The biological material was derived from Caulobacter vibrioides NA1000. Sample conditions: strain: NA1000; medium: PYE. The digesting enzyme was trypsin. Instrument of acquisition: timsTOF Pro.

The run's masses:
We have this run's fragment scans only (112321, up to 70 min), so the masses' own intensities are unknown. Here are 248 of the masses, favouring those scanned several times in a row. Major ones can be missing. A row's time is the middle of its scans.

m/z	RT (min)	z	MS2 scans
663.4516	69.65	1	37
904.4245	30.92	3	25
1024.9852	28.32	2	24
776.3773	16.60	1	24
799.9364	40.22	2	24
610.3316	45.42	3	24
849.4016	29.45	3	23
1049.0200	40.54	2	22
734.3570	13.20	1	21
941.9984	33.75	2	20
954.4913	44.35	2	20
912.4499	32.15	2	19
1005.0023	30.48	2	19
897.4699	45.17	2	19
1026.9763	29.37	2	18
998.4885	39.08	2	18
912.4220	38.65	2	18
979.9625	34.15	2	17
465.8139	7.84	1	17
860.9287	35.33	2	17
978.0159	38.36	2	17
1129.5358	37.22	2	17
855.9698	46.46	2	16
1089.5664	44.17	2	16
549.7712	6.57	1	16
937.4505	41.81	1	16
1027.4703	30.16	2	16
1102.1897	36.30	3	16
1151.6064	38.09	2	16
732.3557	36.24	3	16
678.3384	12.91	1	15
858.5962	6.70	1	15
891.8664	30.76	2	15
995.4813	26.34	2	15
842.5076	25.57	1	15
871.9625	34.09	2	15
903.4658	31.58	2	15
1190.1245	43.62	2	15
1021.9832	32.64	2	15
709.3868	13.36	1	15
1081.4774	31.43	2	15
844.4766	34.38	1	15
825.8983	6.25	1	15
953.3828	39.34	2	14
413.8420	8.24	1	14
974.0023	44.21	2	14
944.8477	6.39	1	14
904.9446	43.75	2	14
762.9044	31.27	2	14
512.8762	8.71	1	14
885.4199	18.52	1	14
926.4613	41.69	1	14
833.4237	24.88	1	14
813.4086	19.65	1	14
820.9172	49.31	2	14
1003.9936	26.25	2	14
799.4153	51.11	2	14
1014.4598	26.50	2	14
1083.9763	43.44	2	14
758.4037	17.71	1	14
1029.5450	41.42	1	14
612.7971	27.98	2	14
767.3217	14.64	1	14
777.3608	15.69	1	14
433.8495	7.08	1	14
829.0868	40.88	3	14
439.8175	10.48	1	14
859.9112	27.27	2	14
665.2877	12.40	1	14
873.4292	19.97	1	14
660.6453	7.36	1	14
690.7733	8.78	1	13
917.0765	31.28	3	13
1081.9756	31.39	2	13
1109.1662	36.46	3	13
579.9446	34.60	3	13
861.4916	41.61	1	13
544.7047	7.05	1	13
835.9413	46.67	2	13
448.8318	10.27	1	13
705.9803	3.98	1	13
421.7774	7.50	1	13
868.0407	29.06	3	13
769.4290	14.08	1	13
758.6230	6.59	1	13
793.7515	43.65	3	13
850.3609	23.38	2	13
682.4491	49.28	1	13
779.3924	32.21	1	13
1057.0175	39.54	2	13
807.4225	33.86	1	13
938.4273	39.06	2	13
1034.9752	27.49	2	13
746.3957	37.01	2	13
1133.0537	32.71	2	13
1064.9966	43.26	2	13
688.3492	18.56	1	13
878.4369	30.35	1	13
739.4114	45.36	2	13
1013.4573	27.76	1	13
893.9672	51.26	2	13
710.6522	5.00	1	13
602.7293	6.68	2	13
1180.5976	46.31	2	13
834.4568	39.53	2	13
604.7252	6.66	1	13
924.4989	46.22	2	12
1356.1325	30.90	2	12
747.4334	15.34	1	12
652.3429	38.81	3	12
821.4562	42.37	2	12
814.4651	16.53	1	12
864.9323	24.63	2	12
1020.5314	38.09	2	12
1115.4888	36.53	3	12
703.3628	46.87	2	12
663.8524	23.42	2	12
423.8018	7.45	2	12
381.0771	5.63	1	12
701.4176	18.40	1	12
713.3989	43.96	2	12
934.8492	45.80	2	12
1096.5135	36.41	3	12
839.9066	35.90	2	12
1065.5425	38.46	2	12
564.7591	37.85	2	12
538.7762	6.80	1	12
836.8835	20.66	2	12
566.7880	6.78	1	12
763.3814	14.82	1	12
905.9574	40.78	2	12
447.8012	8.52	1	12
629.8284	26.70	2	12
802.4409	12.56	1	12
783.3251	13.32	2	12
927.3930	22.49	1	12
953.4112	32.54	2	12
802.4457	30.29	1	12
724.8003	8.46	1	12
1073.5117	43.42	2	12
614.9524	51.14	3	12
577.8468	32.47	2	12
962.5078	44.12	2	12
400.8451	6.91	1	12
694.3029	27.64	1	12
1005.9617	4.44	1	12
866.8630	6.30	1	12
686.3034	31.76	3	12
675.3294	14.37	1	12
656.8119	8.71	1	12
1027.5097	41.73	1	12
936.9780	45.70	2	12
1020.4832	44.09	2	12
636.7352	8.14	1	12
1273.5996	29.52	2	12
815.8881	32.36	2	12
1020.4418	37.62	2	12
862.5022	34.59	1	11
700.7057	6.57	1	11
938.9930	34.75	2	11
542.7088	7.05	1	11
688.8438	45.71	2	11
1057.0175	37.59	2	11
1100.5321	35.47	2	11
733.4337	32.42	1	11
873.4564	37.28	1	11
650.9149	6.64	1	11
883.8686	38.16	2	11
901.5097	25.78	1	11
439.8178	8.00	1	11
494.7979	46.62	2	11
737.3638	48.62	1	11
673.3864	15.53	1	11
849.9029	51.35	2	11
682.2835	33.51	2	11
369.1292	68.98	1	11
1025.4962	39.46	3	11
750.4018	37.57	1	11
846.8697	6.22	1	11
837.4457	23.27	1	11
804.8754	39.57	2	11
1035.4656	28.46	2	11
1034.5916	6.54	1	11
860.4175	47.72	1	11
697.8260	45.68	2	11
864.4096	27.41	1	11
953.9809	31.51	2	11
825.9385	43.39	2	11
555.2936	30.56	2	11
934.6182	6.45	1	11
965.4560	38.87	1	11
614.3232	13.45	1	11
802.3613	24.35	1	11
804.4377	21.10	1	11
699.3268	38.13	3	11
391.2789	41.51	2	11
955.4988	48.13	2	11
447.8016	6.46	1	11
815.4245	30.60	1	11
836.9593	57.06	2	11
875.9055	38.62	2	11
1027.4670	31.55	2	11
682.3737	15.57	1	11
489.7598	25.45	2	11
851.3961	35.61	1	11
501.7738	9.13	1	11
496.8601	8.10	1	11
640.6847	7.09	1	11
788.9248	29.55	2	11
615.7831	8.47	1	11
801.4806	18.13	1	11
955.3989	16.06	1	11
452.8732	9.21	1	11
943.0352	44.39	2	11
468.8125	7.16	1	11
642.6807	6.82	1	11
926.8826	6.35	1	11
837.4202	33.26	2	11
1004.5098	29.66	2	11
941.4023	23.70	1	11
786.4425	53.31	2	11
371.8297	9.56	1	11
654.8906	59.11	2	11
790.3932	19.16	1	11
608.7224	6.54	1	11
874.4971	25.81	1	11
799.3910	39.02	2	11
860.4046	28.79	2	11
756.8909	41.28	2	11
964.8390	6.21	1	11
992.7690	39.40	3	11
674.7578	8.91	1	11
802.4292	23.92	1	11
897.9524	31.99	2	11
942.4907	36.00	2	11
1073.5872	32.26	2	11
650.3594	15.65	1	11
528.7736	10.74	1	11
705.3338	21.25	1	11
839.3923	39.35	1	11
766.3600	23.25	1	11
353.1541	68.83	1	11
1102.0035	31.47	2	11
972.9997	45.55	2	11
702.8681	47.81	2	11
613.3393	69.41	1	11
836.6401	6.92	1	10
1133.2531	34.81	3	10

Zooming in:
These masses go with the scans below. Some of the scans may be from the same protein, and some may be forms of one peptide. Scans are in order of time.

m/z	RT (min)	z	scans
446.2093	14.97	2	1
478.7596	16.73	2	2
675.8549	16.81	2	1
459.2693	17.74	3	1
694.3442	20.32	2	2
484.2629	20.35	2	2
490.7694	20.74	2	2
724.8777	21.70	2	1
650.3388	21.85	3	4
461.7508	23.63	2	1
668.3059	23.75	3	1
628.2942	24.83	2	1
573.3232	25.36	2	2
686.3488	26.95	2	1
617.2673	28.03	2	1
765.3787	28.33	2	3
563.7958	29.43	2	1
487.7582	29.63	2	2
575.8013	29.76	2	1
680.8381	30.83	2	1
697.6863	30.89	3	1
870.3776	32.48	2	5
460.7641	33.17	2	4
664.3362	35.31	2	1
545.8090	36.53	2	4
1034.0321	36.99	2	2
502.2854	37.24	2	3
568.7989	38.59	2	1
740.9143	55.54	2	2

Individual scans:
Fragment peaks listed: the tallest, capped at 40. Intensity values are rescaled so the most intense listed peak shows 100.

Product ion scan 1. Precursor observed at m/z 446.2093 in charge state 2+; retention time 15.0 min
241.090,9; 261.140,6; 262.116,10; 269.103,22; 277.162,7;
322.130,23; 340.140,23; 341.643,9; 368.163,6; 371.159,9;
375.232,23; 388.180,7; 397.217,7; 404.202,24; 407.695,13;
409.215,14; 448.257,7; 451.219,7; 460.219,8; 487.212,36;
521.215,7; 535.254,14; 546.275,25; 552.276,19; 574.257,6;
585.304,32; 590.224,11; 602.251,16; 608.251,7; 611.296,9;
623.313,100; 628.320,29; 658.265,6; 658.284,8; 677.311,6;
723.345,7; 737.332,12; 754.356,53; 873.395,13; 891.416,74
Peak assignments:
- 552.276: y5
- 623.313: y6
- 754.356: y7
- 269.103: b2
- 340.140: b3
- 487.212: b4
- 658.284: b6
- 388.180: y4-NH3
- 535.254: y5-NH3
- 737.332: y7-NH3
- 322.130: b3-H2O
- 891.416: prec
- 262.116: internal FN
Candidates: {"HMAFNGSK": "very high, 99%"}
From: Peptidase, M16 family (CCNA_02721, A0A0H3CCX1)

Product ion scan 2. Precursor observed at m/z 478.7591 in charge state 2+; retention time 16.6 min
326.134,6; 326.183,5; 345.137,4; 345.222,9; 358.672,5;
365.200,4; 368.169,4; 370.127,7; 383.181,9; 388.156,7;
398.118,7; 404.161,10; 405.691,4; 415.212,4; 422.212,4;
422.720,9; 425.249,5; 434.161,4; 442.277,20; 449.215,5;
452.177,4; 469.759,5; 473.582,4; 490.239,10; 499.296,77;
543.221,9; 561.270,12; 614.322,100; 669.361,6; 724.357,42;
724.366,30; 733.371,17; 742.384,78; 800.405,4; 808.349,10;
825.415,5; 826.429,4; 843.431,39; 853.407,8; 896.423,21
Peak assignments:
- 345.222: y3
- 442.277: y4
- 499.296: y5
- 614.322: y6
- 742.384: y7
- 843.431: y8
- 422.212: y8 2+
- 425.249: y4-NH3
- 724.366: y7-H2O
- 825.415: y8-H2O
- 469.759: prec-H2O 2+
- 345.137: internal TQD
Candidates: {"LTQDGPAVR": "very high, 99%"}
From: DNA polymerase I (polA, A0A0H3CCK5)

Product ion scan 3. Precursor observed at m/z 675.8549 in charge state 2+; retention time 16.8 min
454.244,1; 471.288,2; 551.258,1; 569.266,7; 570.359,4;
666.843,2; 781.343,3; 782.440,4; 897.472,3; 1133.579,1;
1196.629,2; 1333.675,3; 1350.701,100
Peak assignments:
- 471.288: y5
- 570.359: y6
- 782.440: y8
- 897.472: y9
- 1196.629: y12
- 454.244: b5
- 569.266: b6
- 781.343: b8
- 1133.579: b12
- 551.258: b6-H2O
- 666.843: prec-H2O 2+
- 1350.701: prec
Candidates: {"GPNGKDPDVGPVAK": "high, 90%"}
From: Peptidase, M16 family (CCNA_02721, A0A0H3CCX1)

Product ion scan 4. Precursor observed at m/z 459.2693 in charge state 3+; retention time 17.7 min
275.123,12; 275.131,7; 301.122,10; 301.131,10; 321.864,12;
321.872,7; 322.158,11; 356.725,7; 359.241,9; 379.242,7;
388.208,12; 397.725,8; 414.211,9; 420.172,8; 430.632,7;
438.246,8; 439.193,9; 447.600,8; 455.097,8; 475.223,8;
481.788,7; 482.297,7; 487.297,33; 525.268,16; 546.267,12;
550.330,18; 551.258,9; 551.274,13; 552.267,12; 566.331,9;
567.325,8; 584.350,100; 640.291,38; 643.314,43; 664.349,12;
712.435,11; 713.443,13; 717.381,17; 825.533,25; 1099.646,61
Peak assignments:
- 359.241: y3
- 487.297: y4
- 584.350: y5
- 712.435: y6
- 356.725: y6 2+
- 825.533: y7
- 1099.646: y9
- 550.330: y9 2+
- 414.211: b3
- 551.274: b4
- 664.349: b5
- 567.325: y5-NH3
- 275.123: internal HH
- 301.131: internal YH
- 379.242: internal HLK
- 388.208: internal HHL
Candidates: {"LYHHLKPQLAR": "very high, 99%"}
From: DNA polymerase I (polA, A0A0H3CCK5)

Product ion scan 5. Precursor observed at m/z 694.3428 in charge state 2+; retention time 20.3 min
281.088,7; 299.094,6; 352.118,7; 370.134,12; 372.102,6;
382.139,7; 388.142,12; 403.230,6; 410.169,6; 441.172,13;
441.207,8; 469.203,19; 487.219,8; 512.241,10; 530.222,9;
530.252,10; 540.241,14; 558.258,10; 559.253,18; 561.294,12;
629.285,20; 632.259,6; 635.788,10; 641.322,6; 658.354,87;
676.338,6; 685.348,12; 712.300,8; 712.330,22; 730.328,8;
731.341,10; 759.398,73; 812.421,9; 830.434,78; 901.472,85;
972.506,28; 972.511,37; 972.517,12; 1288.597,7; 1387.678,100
Peak assignments:
- 403.230: y3
- 561.294: y5
- 658.354: y6
- 759.398: y7
- 830.434: y8
- 901.472: y9
- 972.511: y10
- 1288.597: y14
- 487.219: b6
- 558.258: b7
- 629.285: b8
- 730.328: b9
- 641.322: y6-NH3
- 812.421: y8-H2O
- 469.203: b6-H2O
- 540.241: b7-H2O
- 712.330: b9-H2O
- 530.252: a7
- 685.348: prec-H2O 2+
- 1387.678: prec
Candidates: {"VGDGSAAATPGTLDR": "very high, 99%"}
From: DNA polymerase I (polA, A0A0H3CCK5)

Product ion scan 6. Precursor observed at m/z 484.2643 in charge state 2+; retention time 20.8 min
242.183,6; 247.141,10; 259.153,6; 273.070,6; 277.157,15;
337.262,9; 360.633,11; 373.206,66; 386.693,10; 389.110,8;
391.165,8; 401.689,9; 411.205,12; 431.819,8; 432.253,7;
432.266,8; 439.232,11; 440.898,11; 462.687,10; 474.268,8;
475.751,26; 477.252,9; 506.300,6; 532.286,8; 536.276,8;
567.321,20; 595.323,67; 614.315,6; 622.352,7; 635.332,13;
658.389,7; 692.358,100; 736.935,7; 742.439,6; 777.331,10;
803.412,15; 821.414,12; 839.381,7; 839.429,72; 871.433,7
Peak assignments:
- 373.206: y3
- 536.276: y4
- 635.332: y5
- 692.358: y6
- 839.429: y7
- 432.266: b4
- 595.323: b5
- 821.414: b7
- 411.205: b7 2+
- 803.412: b7-H2O
- 475.751: prec-NH3 2+
Candidates: {"KFGVYPEK": "very high, 99%"}
From: DNA polymerase I (polA, A0A0H3CCK5)

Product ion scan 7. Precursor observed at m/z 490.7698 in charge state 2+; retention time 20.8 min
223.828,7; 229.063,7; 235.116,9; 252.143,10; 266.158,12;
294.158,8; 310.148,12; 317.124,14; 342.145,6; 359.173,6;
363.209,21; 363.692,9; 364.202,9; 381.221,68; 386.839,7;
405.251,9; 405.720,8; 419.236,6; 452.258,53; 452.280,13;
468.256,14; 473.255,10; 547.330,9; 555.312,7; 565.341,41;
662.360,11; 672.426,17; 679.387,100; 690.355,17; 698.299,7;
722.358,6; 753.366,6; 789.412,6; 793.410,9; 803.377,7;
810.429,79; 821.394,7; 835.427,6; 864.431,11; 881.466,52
Peak assignments:
- 381.221: y3
- 452.258: y4
- 565.341: y5
- 679.387: y6
- 810.429: y7
- 405.720: y7 2+
- 881.466: y8
- 364.202: y3-NH3
- 662.360: y6-NH3
- 793.410: y7-NH3
- 864.431: y8-NH3
- 317.124: internal AMN
- 359.173: internal MNL
- 419.236: internal LAPH
Candidates: {"VAMNLAPHK": "very high, 99%"}
From: 3-oxoacyl-[acyl-carrier-protein] synthase 2 (CCNA_01750, A0A0H3CA77)

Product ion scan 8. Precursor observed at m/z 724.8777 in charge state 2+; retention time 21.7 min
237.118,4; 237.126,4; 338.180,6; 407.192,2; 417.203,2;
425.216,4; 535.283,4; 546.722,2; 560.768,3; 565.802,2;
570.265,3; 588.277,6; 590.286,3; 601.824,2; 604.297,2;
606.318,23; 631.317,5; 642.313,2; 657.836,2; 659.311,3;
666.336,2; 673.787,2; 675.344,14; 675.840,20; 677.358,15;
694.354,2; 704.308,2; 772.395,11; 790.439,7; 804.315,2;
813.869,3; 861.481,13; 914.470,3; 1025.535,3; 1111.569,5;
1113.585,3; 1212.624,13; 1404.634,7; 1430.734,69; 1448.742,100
Peak assignments:
- 535.283: y5
- 606.318: y6
- 677.358: y7
- 790.439: y8
- 861.481: y9
- 1111.569: y11
- 1212.624: y12
- 675.344: y13 2+
- 338.180: b3
- 425.216: b4
- 588.277: b5
- 659.311: b6
- 772.395: b7
- 914.470: b9
- 417.203: y4-NH3
- 666.336: y13-H2O 2+
- 570.265: b5-H2O
- 631.317: a6
- 1448.742: prec
- 675.840: y13 2+ 13C
Candidates: {"VHTSYALAATTTGR": "very high, 99%"}
From: DNA polymerase I (polA, A0A0H3CCK5)

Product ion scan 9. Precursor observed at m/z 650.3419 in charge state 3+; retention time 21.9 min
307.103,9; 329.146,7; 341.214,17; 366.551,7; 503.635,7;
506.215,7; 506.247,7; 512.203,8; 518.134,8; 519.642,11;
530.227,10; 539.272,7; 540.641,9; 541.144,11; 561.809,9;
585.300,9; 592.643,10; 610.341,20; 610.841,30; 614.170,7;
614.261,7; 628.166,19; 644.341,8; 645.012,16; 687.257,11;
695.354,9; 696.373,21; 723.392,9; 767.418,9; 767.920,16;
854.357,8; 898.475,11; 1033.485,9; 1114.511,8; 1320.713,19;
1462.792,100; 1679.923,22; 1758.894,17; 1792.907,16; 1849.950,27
Compared with scan 5, this peptide measures about 561.33 Da heavier. Shifted by that mass: scan 5's y7 to 1320.713 (y13 here), y9 to 1462.792 (y15 here), y14 to 1849.950 (y20 here).
Peak assignments:
- 341.214: y3
- 561.809: y11 2+
- 610.341: y12 2+
- 1320.713: y13
- 696.373: y14 2+
- 1462.792: y15
- 767.418: y16 2+
- 1792.907: y19
- 1849.950: y20
- 329.146: b4
- 723.392: y15-NH3 2+
- 644.341: prec-H2O 3+
- 767.920: y16 2+ 13C
Candidates: {"VGDGSAAATPGTLDRPAAPPK": "very high, 99%"}
From: DNA polymerase I (polA, A0A0H3CCK5)

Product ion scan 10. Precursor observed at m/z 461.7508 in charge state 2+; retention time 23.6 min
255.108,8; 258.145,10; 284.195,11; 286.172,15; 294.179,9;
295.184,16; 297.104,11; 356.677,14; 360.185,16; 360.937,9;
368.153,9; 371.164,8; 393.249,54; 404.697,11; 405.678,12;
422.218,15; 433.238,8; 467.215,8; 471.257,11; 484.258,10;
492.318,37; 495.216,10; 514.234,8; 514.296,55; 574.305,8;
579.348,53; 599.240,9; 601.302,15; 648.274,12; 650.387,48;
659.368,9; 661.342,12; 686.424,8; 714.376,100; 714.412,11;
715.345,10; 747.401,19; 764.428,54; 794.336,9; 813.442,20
Peak assignments:
- 294.179: y2
- 393.249: y3
- 492.318: y4
- 579.348: y5
- 650.387: y6
- 764.428: y7
- 433.238: y8 2+
- 747.401: y7-NH3
- 255.108: b3-H2O
- 258.145: internal ASV
Candidates: {"GTNASVVFK": "very high, 99%"}
From: 3-oxoacyl-[acyl-carrier-protein] synthase 2 (CCNA_01750, A0A0H3CA77)

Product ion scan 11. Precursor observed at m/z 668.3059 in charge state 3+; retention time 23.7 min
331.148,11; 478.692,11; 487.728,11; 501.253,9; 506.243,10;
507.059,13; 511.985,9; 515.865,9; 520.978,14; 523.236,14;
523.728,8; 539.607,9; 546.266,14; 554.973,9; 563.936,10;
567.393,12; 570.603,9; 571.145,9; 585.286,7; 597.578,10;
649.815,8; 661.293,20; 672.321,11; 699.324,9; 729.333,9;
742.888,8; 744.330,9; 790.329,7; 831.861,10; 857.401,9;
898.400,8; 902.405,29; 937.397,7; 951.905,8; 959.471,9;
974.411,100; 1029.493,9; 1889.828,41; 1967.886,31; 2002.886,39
Peak assignments:
- 546.266: y6
- 661.293: y7
- 331.148: y7 2+
- 790.329: y8
- 974.411: y10
- 523.236: y11 2+
- 1889.828: y19
- 744.330: b7
- 857.401: b8
- 1029.493: b10
- 729.333: b14 2+
- 506.243: b10-H2O 2+
Candidates: {"LSGDAYHITAPSEDGEGGAR": "high, 90%"}
From: 3-oxoacyl-[acyl-carrier-protein] synthase 2 (CCNA_01750, A0A0H3CA77)

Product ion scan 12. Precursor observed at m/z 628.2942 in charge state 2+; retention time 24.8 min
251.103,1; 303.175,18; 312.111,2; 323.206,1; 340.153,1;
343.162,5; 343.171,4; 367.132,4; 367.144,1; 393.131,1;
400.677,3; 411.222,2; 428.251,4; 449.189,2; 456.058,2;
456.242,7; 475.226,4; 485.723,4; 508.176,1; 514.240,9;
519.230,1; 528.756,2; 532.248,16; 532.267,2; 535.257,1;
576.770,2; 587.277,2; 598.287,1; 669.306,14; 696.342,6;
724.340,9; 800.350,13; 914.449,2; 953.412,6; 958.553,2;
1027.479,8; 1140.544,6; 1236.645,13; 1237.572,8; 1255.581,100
Peak assignments:
- 303.175: y2
- 475.226: y4
- 532.248: y5
- 669.306: y6
- 800.350: y7
- 400.677: y7 2+
- 485.723: y9 2+
- 1027.479: y10
- 514.240: y10 2+
- 1140.544: y11
- 343.162: b4
- 456.242: b5
- 587.277: b6
- 724.340: b7
- 953.412: b10
- 428.251: a5
- 1255.581: prec
- 367.132: internal HGGD
Candidates: {"DLGGLMHGGDQR": "very high, 99%"}
From: Peptidase, M16 family (CCNA_02721, A0A0H3CCX1)

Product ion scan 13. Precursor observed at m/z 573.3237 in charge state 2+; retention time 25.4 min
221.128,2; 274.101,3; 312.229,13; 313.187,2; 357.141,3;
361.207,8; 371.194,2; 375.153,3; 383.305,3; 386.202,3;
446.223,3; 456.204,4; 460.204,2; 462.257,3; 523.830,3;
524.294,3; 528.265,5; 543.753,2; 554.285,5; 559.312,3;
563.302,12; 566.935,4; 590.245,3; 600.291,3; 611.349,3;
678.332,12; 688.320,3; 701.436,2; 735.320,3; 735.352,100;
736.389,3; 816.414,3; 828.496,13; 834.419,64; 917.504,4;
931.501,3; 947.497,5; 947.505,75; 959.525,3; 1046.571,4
Peak assignments:
- 361.207: y3
- 462.257: y4
- 563.302: y5
- 678.332: y6
- 735.352: y7
- 834.419: y8
- 947.505: y9
- 1046.571: y10
- 312.229: b3
- 816.414: y8-H2O
- 274.101: internal GDT
- 375.153: internal GDTT
Candidates: {"VVIVGDTTVDK": "very high, 99%"}
From: Peptidase, M16 family (CCNA_02721, A0A0H3CCX1)

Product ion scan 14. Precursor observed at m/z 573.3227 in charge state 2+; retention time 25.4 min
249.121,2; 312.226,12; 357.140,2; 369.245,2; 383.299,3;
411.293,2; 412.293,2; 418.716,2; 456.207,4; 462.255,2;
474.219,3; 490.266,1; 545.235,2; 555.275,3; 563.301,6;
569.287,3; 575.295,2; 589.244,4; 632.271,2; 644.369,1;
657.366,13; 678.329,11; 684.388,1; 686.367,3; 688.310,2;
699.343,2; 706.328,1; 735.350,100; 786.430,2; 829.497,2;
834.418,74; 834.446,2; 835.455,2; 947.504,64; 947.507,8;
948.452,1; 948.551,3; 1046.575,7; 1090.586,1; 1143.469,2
The same precursor as scan 13 and at about the same time. Shared peaks include that scan's b3, y4, y5, y6, y7, y8, y9 and y10.
Peak assignments:
- 462.255: y4
- 563.301: y5
- 678.329: y6
- 735.350: y7
- 834.418: y8
- 947.504: y9
- 1046.575: y10
- 312.226: b3
- 411.293: b4
- 684.388: b7
- 383.299: a4
Candidates: {"VVIVGDTTVDK": "very high, 99%"}
From: Peptidase, M16 family (CCNA_02721, A0A0H3CCX1)

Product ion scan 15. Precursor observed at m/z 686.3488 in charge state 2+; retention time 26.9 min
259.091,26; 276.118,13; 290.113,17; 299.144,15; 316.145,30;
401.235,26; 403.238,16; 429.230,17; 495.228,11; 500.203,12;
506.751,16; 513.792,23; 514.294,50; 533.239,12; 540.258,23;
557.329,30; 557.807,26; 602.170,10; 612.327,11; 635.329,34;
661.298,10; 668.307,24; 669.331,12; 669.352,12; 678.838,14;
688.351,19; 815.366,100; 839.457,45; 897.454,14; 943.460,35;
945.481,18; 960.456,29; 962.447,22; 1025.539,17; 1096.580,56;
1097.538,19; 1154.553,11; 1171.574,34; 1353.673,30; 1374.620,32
Peak assignments:
- 276.118: y2
- 533.239: y4
- 661.298: y5
- 815.366: y7
- 943.460: y8
- 1171.574: y10
- 316.145: b3
- 429.230: b4
- 557.329: b5
- 839.457: b8
- 1025.539: b9
- 1096.580: b10
- 259.091: y2-NH3
- 1154.553: y10-NH3
- 401.235: a4
- 540.258: internal PGQWA
Candidates: {"VTDLKPGQWAQE": "very high, 99%"}
From: Peptidase, M16 family (CCNA_02721, A0A0H3CCX1)

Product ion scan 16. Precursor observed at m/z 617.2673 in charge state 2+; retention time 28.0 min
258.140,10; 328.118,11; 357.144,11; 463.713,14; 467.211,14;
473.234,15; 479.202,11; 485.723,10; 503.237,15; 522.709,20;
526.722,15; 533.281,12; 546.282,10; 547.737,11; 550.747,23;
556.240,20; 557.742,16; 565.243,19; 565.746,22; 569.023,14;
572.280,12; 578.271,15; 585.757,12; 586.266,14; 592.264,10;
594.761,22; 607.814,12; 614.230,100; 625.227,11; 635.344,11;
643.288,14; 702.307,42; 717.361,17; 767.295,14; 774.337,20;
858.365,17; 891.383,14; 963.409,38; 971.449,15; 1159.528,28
Peak assignments: no assignments
Candidates: not identified

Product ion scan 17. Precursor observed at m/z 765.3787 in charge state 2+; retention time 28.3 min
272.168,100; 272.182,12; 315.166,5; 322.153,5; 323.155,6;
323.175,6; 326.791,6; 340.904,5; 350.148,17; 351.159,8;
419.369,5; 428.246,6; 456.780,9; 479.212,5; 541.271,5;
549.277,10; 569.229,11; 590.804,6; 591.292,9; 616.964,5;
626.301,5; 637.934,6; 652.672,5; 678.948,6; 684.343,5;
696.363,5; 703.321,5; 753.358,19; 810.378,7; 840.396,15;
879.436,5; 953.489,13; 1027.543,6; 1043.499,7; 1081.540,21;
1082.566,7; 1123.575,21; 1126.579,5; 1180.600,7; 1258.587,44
Peak assignments:
- 272.168: y2
- 753.358: y7
- 840.396: y8
- 953.489: y9
- 1081.540: y11
- 541.271: y11 2+
- 1180.600: y12
- 590.804: y12 2+
- 350.148: b2
- 1258.587: b12
- 322.153: a2
Candidates: {"YWVGALSGAHTDPR": "high, 90%"}
From: Peptidase, M16 family (CCNA_02721, A0A0H3CCX1)

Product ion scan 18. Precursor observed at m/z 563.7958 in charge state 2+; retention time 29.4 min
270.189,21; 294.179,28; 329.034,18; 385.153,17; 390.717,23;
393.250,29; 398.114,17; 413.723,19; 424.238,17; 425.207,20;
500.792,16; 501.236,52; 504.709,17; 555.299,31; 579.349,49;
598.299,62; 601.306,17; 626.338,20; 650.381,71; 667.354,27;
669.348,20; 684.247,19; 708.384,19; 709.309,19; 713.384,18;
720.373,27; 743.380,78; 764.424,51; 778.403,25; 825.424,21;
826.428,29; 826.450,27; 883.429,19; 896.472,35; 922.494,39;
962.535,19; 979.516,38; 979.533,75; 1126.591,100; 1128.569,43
Compared with scan 10, the neutral mass is about 204.09 Da heavier. The peaks in common include that scan's y2, y3, y5, y6 and y7.
Peak assignments:
- 294.179: y2
- 393.250: y3
- 579.349: y5
- 650.381: y6
- 764.424: y7
- 922.494: y9
- 979.516: y10
- 424.238: y8-H2O 2+
Candidates: {"FGGTNASVVFK": "very high, 99%"}
From: 3-oxoacyl-[acyl-carrier-protein] synthase 2 (CCNA_01750, A0A0H3CA77)

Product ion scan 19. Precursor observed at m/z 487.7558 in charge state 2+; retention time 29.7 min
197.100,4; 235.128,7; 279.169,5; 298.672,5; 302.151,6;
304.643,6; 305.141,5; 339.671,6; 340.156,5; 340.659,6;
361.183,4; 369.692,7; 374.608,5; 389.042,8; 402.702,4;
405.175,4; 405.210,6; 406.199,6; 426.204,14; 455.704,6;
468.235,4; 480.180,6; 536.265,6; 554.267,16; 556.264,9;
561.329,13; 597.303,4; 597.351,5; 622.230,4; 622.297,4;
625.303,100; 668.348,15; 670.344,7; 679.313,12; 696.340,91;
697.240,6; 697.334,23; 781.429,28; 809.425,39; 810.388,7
Peak assignments:
- 279.169: y2
- 426.204: b4
- 554.267: b5
- 625.303: b6
- 696.340: b7
- 809.425: b8
- 405.210: b8 2+
- 197.100: b2-NH3
- 304.643: b6-NH3 2+
- 679.313: b7-NH3
- 339.671: b7-H2O 2+
- 340.156: b7-NH3 2+
- 668.348: a7
- 781.429: a8
Candidates: {"GRPDQAALF": "very high, 98%"}
From: Peptidase, M16 family (CCNA_02721, A0A0H3CCX1)

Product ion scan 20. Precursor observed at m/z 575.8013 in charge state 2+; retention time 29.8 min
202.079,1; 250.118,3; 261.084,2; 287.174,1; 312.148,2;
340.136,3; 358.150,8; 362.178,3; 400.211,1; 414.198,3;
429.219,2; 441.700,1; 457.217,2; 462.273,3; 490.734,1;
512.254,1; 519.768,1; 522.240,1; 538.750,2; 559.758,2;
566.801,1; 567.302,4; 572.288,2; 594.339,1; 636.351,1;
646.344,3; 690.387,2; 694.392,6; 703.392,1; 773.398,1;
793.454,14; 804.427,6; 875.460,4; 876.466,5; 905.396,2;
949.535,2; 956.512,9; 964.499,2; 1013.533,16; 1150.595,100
Peak assignments:
- 694.392: y6
- 793.454: y7
- 956.512: y8
- 1013.533: y9
- 358.150: b3
- 457.217: b4
- 362.178: y3-NH3
- 340.136: b3-H2O
- 566.801: prec-H2O 2+
- 1150.595: prec
Candidates: {"HGYVTTIFGR": "high, 85%", "something else": "very low, 15%"}
From: DNA polymerase I (polA, A0A0H3CCK5)

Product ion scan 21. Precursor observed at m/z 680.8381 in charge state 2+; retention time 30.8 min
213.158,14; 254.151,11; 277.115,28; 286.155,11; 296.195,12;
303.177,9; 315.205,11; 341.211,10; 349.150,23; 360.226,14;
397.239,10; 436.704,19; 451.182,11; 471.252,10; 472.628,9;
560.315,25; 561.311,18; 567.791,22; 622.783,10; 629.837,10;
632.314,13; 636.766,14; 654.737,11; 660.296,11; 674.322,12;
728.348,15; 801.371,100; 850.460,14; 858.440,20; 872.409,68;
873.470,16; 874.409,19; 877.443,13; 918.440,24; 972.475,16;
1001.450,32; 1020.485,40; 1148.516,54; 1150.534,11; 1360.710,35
Peak assignments:
- 801.371: y7
- 872.409: y8
- 436.704: y8 2+
- 1001.450: y9
- 1148.516: y10
- 213.158: b2
- 360.226: b3
- 471.252: b4-H2O
- 277.115: internal FE
Candidates: {"LVFEAPEAEAER": "high, 85%", "something else": "very low, 15%"}
From: DNA polymerase I (polA, A0A0H3CCK5)

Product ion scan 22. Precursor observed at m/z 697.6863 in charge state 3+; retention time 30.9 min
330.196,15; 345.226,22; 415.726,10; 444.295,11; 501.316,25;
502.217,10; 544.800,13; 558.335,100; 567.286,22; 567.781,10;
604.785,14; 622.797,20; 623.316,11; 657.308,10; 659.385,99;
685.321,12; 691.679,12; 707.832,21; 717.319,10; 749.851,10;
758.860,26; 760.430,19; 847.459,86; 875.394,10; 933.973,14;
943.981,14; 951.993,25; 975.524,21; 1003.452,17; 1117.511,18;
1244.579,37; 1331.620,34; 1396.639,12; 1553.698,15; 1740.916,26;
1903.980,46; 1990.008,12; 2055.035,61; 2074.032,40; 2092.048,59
Peak assignments:
- 345.226: y3
- 444.295: y4
- 501.316: y5
- 558.335: y6
- 659.385: y7
- 330.196: y7 2+
- 760.430: y8
- 847.459: y9
- 975.524: y10
- 544.800: y11 2+
- 951.993: y18 2+
- 1990.008: y19
- 875.394: b8
- 1003.452: b9
- 1244.579: b11
- 622.797: b11 2+
- 1331.620: b12
- 415.726: y9-NH3 2+
- 657.308: b12-H2O 2+
- 707.832: b13-H2O 2+
- 758.860: b14-NH3 2+
- 691.679: prec-H2O 3+
Candidates: {"TSYGTLHDQLQSTTGGVLGR": "very high, 99%"}
From: Peptidase, M16 family (CCNA_02721, A0A0H3CCX1)

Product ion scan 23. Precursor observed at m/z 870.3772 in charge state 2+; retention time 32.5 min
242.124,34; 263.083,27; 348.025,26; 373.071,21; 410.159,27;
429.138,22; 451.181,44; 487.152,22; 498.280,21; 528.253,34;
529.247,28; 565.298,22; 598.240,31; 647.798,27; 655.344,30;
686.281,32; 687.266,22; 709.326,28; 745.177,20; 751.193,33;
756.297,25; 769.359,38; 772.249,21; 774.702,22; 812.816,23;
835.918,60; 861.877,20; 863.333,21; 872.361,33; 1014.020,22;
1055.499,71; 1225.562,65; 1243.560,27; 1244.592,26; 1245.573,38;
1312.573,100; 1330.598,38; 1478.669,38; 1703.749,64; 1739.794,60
Peak assignments:
- 263.083: y2
- 410.159: y3
- 598.240: y5
- 756.297: y7
- 769.359: b8
- 1055.499: b11
- 528.253: b11 2+
- 1243.560: b13
- 1330.598: b14
- 565.298: b6-H2O
- 1225.562: b13-H2O
- 1312.573: b14-H2O
- 861.877: prec-NH3 2+
- 451.181: internal TSFD
Candidates: {"HGLAFGADTNASTSFDE": "high, 90%"}
From: Peptidase, M16 family (CCNA_02721, A0A0H3CCX1)

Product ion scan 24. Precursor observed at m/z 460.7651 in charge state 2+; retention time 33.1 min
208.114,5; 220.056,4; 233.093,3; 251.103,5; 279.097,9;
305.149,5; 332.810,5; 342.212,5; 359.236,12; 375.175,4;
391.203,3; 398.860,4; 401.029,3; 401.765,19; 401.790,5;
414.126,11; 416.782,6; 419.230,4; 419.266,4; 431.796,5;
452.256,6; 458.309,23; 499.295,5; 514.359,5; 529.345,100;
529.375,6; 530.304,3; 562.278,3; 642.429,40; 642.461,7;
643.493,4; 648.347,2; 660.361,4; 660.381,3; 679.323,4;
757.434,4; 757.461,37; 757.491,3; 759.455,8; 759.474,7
Peak assignments:
- 359.236: y3
- 458.309: y4
- 529.345: y5
- 642.429: y6
- 757.461: y7
- 279.097: b2
- 562.278: b5
- 342.212: y3-NH3
- 251.103: a2
- 452.256: prec-NH3 2+
Candidates: {"YDIAVLAR": "very high, 99%"}
From: DNA polymerase I (polA, A0A0H3CCK5)

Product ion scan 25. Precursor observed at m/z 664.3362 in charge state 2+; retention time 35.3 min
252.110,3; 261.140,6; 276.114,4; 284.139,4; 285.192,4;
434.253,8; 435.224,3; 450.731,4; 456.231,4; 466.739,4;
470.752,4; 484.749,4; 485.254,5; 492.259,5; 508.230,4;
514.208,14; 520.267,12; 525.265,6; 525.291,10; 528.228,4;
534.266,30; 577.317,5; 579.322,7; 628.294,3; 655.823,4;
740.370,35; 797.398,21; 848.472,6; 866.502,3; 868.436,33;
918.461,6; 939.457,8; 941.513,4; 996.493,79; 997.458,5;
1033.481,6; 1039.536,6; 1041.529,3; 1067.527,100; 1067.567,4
Peak assignments:
- 261.140: y2
- 514.208: b5
- 740.370: b7
- 797.398: b8
- 868.436: b9
- 939.457: b10
- 996.493: b11
- 1067.527: b12
- 534.266: b12 2+
- 525.265: b12-H2O 2+
- 1039.536: a12
- 655.823: prec-NH3 2+
Candidates: {"SMTGHLLGAAGAIE": "very high, 99%"}
From: 3-oxoacyl-[acyl-carrier-protein] synthase 2 (CCNA_01750, A0A0H3CA77)

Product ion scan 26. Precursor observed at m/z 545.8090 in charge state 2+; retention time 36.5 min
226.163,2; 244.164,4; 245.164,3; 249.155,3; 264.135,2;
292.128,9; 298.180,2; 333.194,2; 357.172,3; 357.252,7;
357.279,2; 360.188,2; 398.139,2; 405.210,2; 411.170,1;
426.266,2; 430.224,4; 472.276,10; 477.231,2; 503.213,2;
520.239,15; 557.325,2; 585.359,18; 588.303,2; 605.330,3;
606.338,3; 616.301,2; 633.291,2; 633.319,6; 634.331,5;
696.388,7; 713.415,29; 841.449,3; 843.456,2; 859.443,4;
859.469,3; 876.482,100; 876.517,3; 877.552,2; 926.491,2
Peak assignments:
- 244.164: y2
- 357.252: y3
- 472.276: y4
- 585.359: y5
- 713.415: y6
- 876.482: y7
- 696.388: y6-NH3
- 859.443: y7-NH3
- 430.224: y7-NH3 2+
- 360.188: b3-H2O
- 926.491: b8-H2O
- 264.135: internal YQ-CO
- 292.128: internal YQ
- 405.210: internal IYQ
- 520.239: internal YQLD
Candidates: {"TIYQLDLPK": "very high, 99%"}
From: Peptidase, M16 family (CCNA_02721, A0A0H3CCX1)

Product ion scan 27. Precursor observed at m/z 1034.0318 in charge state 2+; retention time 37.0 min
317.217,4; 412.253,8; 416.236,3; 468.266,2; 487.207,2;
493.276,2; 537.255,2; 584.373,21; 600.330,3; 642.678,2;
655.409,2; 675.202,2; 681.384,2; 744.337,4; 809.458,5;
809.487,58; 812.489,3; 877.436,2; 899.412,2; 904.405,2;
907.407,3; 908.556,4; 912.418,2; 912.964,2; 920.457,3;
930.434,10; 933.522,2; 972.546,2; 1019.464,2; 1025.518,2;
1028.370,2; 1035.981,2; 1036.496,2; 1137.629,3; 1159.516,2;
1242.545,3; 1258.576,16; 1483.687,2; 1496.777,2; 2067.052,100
Peak assignments:
- 317.217: y3
- 584.373: y6
- 655.409: y7
- 809.487: y9
- 908.556: y10
- 1137.629: y12
- 920.457: y19 2+
- 412.253: b4
- 744.337: b7
- 930.434: b9
- 1159.516: b11
- 1258.576: b12
- 1483.687: b15
- 912.418: b9-H2O
- 1025.518: prec-NH3 2+
- 2067.052: prec
- 493.276: internal PGAPGI
Candidates: {"VQALC[Carbamidomethyl]GDSVDNVPGAPGIGIK": "high, 90%"}
From: DNA polymerase I (polA, A0A0H3CCK5)

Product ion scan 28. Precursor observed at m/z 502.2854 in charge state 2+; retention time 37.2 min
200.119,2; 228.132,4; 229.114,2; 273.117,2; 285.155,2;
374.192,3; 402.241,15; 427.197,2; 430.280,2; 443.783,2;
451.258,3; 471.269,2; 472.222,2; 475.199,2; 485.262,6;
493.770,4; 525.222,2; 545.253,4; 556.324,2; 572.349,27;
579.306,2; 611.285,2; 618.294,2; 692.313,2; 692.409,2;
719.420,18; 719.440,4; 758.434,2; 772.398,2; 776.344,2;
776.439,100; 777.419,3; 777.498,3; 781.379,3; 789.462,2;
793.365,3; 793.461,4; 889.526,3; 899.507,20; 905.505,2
Peak assignments:
- 402.241: y3
- 572.349: y5
- 719.420: y6
- 776.439: y7
- 889.526: y8
- 228.132: b2
- 285.155: b3
- 493.770: prec-NH3 2+
Candidates: {"NLGFAVLNR": "very high, 99%"}
From: Peptidase, M16 family (CCNA_02721, A0A0H3CCX1)

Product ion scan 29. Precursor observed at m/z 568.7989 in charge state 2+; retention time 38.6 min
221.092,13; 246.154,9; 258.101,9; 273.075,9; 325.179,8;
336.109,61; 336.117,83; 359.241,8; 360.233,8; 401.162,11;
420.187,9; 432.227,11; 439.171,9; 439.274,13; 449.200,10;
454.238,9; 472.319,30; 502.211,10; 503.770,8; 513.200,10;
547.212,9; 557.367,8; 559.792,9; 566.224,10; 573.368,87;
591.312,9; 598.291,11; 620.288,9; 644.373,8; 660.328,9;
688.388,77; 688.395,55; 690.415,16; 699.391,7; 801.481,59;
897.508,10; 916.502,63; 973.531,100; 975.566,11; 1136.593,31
Peak assignments:
- 246.154: y2
- 359.241: y3
- 472.319: y4
- 573.368: y5
- 688.395: y6
- 801.481: y7
- 916.502: y8
- 973.531: y9
- 221.092: b2
- 336.117: b3
- 449.200: b4
- 559.792: prec-H2O 2+
- 1136.593: prec
- 401.162: internal GDLD
Candidates: {"YGDLDTLLAR": "very high, 99%"}
From: DNA polymerase I (polA, A0A0H3CCK5)

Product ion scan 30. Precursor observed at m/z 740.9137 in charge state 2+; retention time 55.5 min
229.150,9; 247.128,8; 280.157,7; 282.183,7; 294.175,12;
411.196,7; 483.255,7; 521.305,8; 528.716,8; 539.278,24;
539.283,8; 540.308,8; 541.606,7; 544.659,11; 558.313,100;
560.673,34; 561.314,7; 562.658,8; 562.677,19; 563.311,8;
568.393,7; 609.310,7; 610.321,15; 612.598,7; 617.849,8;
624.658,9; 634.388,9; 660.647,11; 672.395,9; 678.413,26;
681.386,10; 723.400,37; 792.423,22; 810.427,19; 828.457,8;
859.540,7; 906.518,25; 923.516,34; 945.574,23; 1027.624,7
Peak assignments:
- 247.128: y2
- 558.313: y5
- 539.283: b6
- 610.321: b7
- 723.400: b8
- 810.427: b9
- 923.516: b10
- 540.308: y5-H2O
- 792.423: b9-H2O
Candidates: {"AAEPAVALSIPLTVE": "high, 90%"}
From: DNA polymerase I (polA, A0A0H3CCK5)

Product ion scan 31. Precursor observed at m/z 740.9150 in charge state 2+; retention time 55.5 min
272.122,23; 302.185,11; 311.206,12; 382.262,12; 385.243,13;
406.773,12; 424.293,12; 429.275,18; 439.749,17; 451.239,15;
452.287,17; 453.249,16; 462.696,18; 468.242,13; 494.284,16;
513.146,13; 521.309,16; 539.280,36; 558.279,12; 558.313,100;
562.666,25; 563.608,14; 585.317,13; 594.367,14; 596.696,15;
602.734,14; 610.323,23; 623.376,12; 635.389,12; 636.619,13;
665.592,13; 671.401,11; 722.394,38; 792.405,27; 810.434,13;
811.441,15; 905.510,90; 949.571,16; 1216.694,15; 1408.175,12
Same precursor as scan 30 and at about the same time. The peaks in common include scan 30's b6, b7, b9 and y5.
Peak assignments:
- 558.313: y5
- 671.401: y6
- 272.122: b3
- 539.280: b6
- 610.323: b7
- 810.434: b9
- 905.510: b10-H2O
- 1216.694: b13-H2O
- 385.243: internal ALSI
- 452.287: internal PAVAL
Candidates: {"AAEPAVALSIPLTVE": "high, 90%"}
From: DNA polymerase I (polA, A0A0H3CCK5)

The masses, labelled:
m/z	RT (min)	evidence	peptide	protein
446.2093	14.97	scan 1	HMAFNGSK	Peptidase, M16 family (A0A0H3CCX1)
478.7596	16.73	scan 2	LTQDGPAVR	polA
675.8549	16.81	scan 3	GPNGKDPDVGPVAK	Peptidase, M16 family (A0A0H3CCX1)
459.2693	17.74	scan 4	LYHHLKPQLAR	polA
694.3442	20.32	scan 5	VGDGSAAATPGTLDR	polA
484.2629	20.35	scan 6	KFGVYPEK	polA
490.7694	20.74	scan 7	VAMNLAPHK	3-oxoacyl-[acyl-carrier-protein] synthase 2 (A0A0H3CA77)
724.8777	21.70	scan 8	VHTSYALAATTTGR	polA
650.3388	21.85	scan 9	VGDGSAAATPGTLDRPAAPPK	polA
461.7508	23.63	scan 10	GTNASVVFK	3-oxoacyl-[acyl-carrier-protein] synthase 2 (A0A0H3CA77)
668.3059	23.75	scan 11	LSGDAYHITAPSEDGEGGAR	3-oxoacyl-[acyl-carrier-protein] synthase 2 (A0A0H3CA77)
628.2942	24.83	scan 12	DLGGLMHGGDQR	Peptidase, M16 family (A0A0H3CCX1)
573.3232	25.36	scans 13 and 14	VVIVGDTTVDK	Peptidase, M16 family (A0A0H3CCX1)
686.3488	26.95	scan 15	VTDLKPGQWAQE	Peptidase, M16 family (A0A0H3CCX1)
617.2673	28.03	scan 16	unlabelled	-
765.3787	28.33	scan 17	YWVGALSGAHTDPR	Peptidase, M16 family (A0A0H3CCX1)
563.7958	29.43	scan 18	FGGTNASVVFK	3-oxoacyl-[acyl-carrier-protein] synthase 2 (A0A0H3CA77)
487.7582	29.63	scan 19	GRPDQAALF	Peptidase, M16 family (A0A0H3CCX1)
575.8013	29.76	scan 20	HGYVTTIFGR	polA
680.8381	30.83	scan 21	LVFEAPEAEAER	polA
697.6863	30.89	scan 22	TSYGTLHDQLQSTTGGVLGR	Peptidase, M16 family (A0A0H3CCX1)
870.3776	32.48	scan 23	HGLAFGADTNASTSFDE	Peptidase, M16 family (A0A0H3CCX1)
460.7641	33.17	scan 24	YDIAVLAR	polA
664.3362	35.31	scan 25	SMTGHLLGAAGAIE	3-oxoacyl-[acyl-carrier-protein] synthase 2 (A0A0H3CA77)
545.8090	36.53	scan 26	TIYQLDLPK	Peptidase, M16 family (A0A0H3CCX1)
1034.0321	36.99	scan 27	VQALC[Carbamidomethyl]GDSVDNVPGAPGIGIK	polA
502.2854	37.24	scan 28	NLGFAVLNR	Peptidase, M16 family (A0A0H3CCX1)
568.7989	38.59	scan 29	YGDLDTLLAR	polA
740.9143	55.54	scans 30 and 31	AAEPAVALSIPLTVE	polA

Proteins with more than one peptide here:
- Scans 1, 3, 12, 13, 14, 15, 17, 19, 22, 23, 26 and 28: 11 peptides of Peptidase, M16 family (CCNA_02721, A0A0H3CCX1). These scans cover residues 54-65, 124-131, 145-170, 293-306, 348-356, 678-709, 741-751, 794-802 and 916-929 of its 976 residues.
- Scans 2, 4, 5, 6, 8, 9, 20, 21, 24, 27, 29, 30 and 31: 12 peptides of DNA polymerase I (polA, A0A0H3CCK5). These scans cover residues 15-23, 187-194, 198-218, 227-236, 304-324, 456-463, 540-550, 686-699, 843-852, 915-926 and 938-952 of its 963 residues.
- Scans 7, 10, 11, 18 and 25: 5 peptides of 3-oxoacyl-[acyl-carrier-protein] synthase 2 (CCNA_01750, A0A0H3CA77). These scans cover residues 277-296, 350-363, 389-397 and 413-423 of its 426 residues.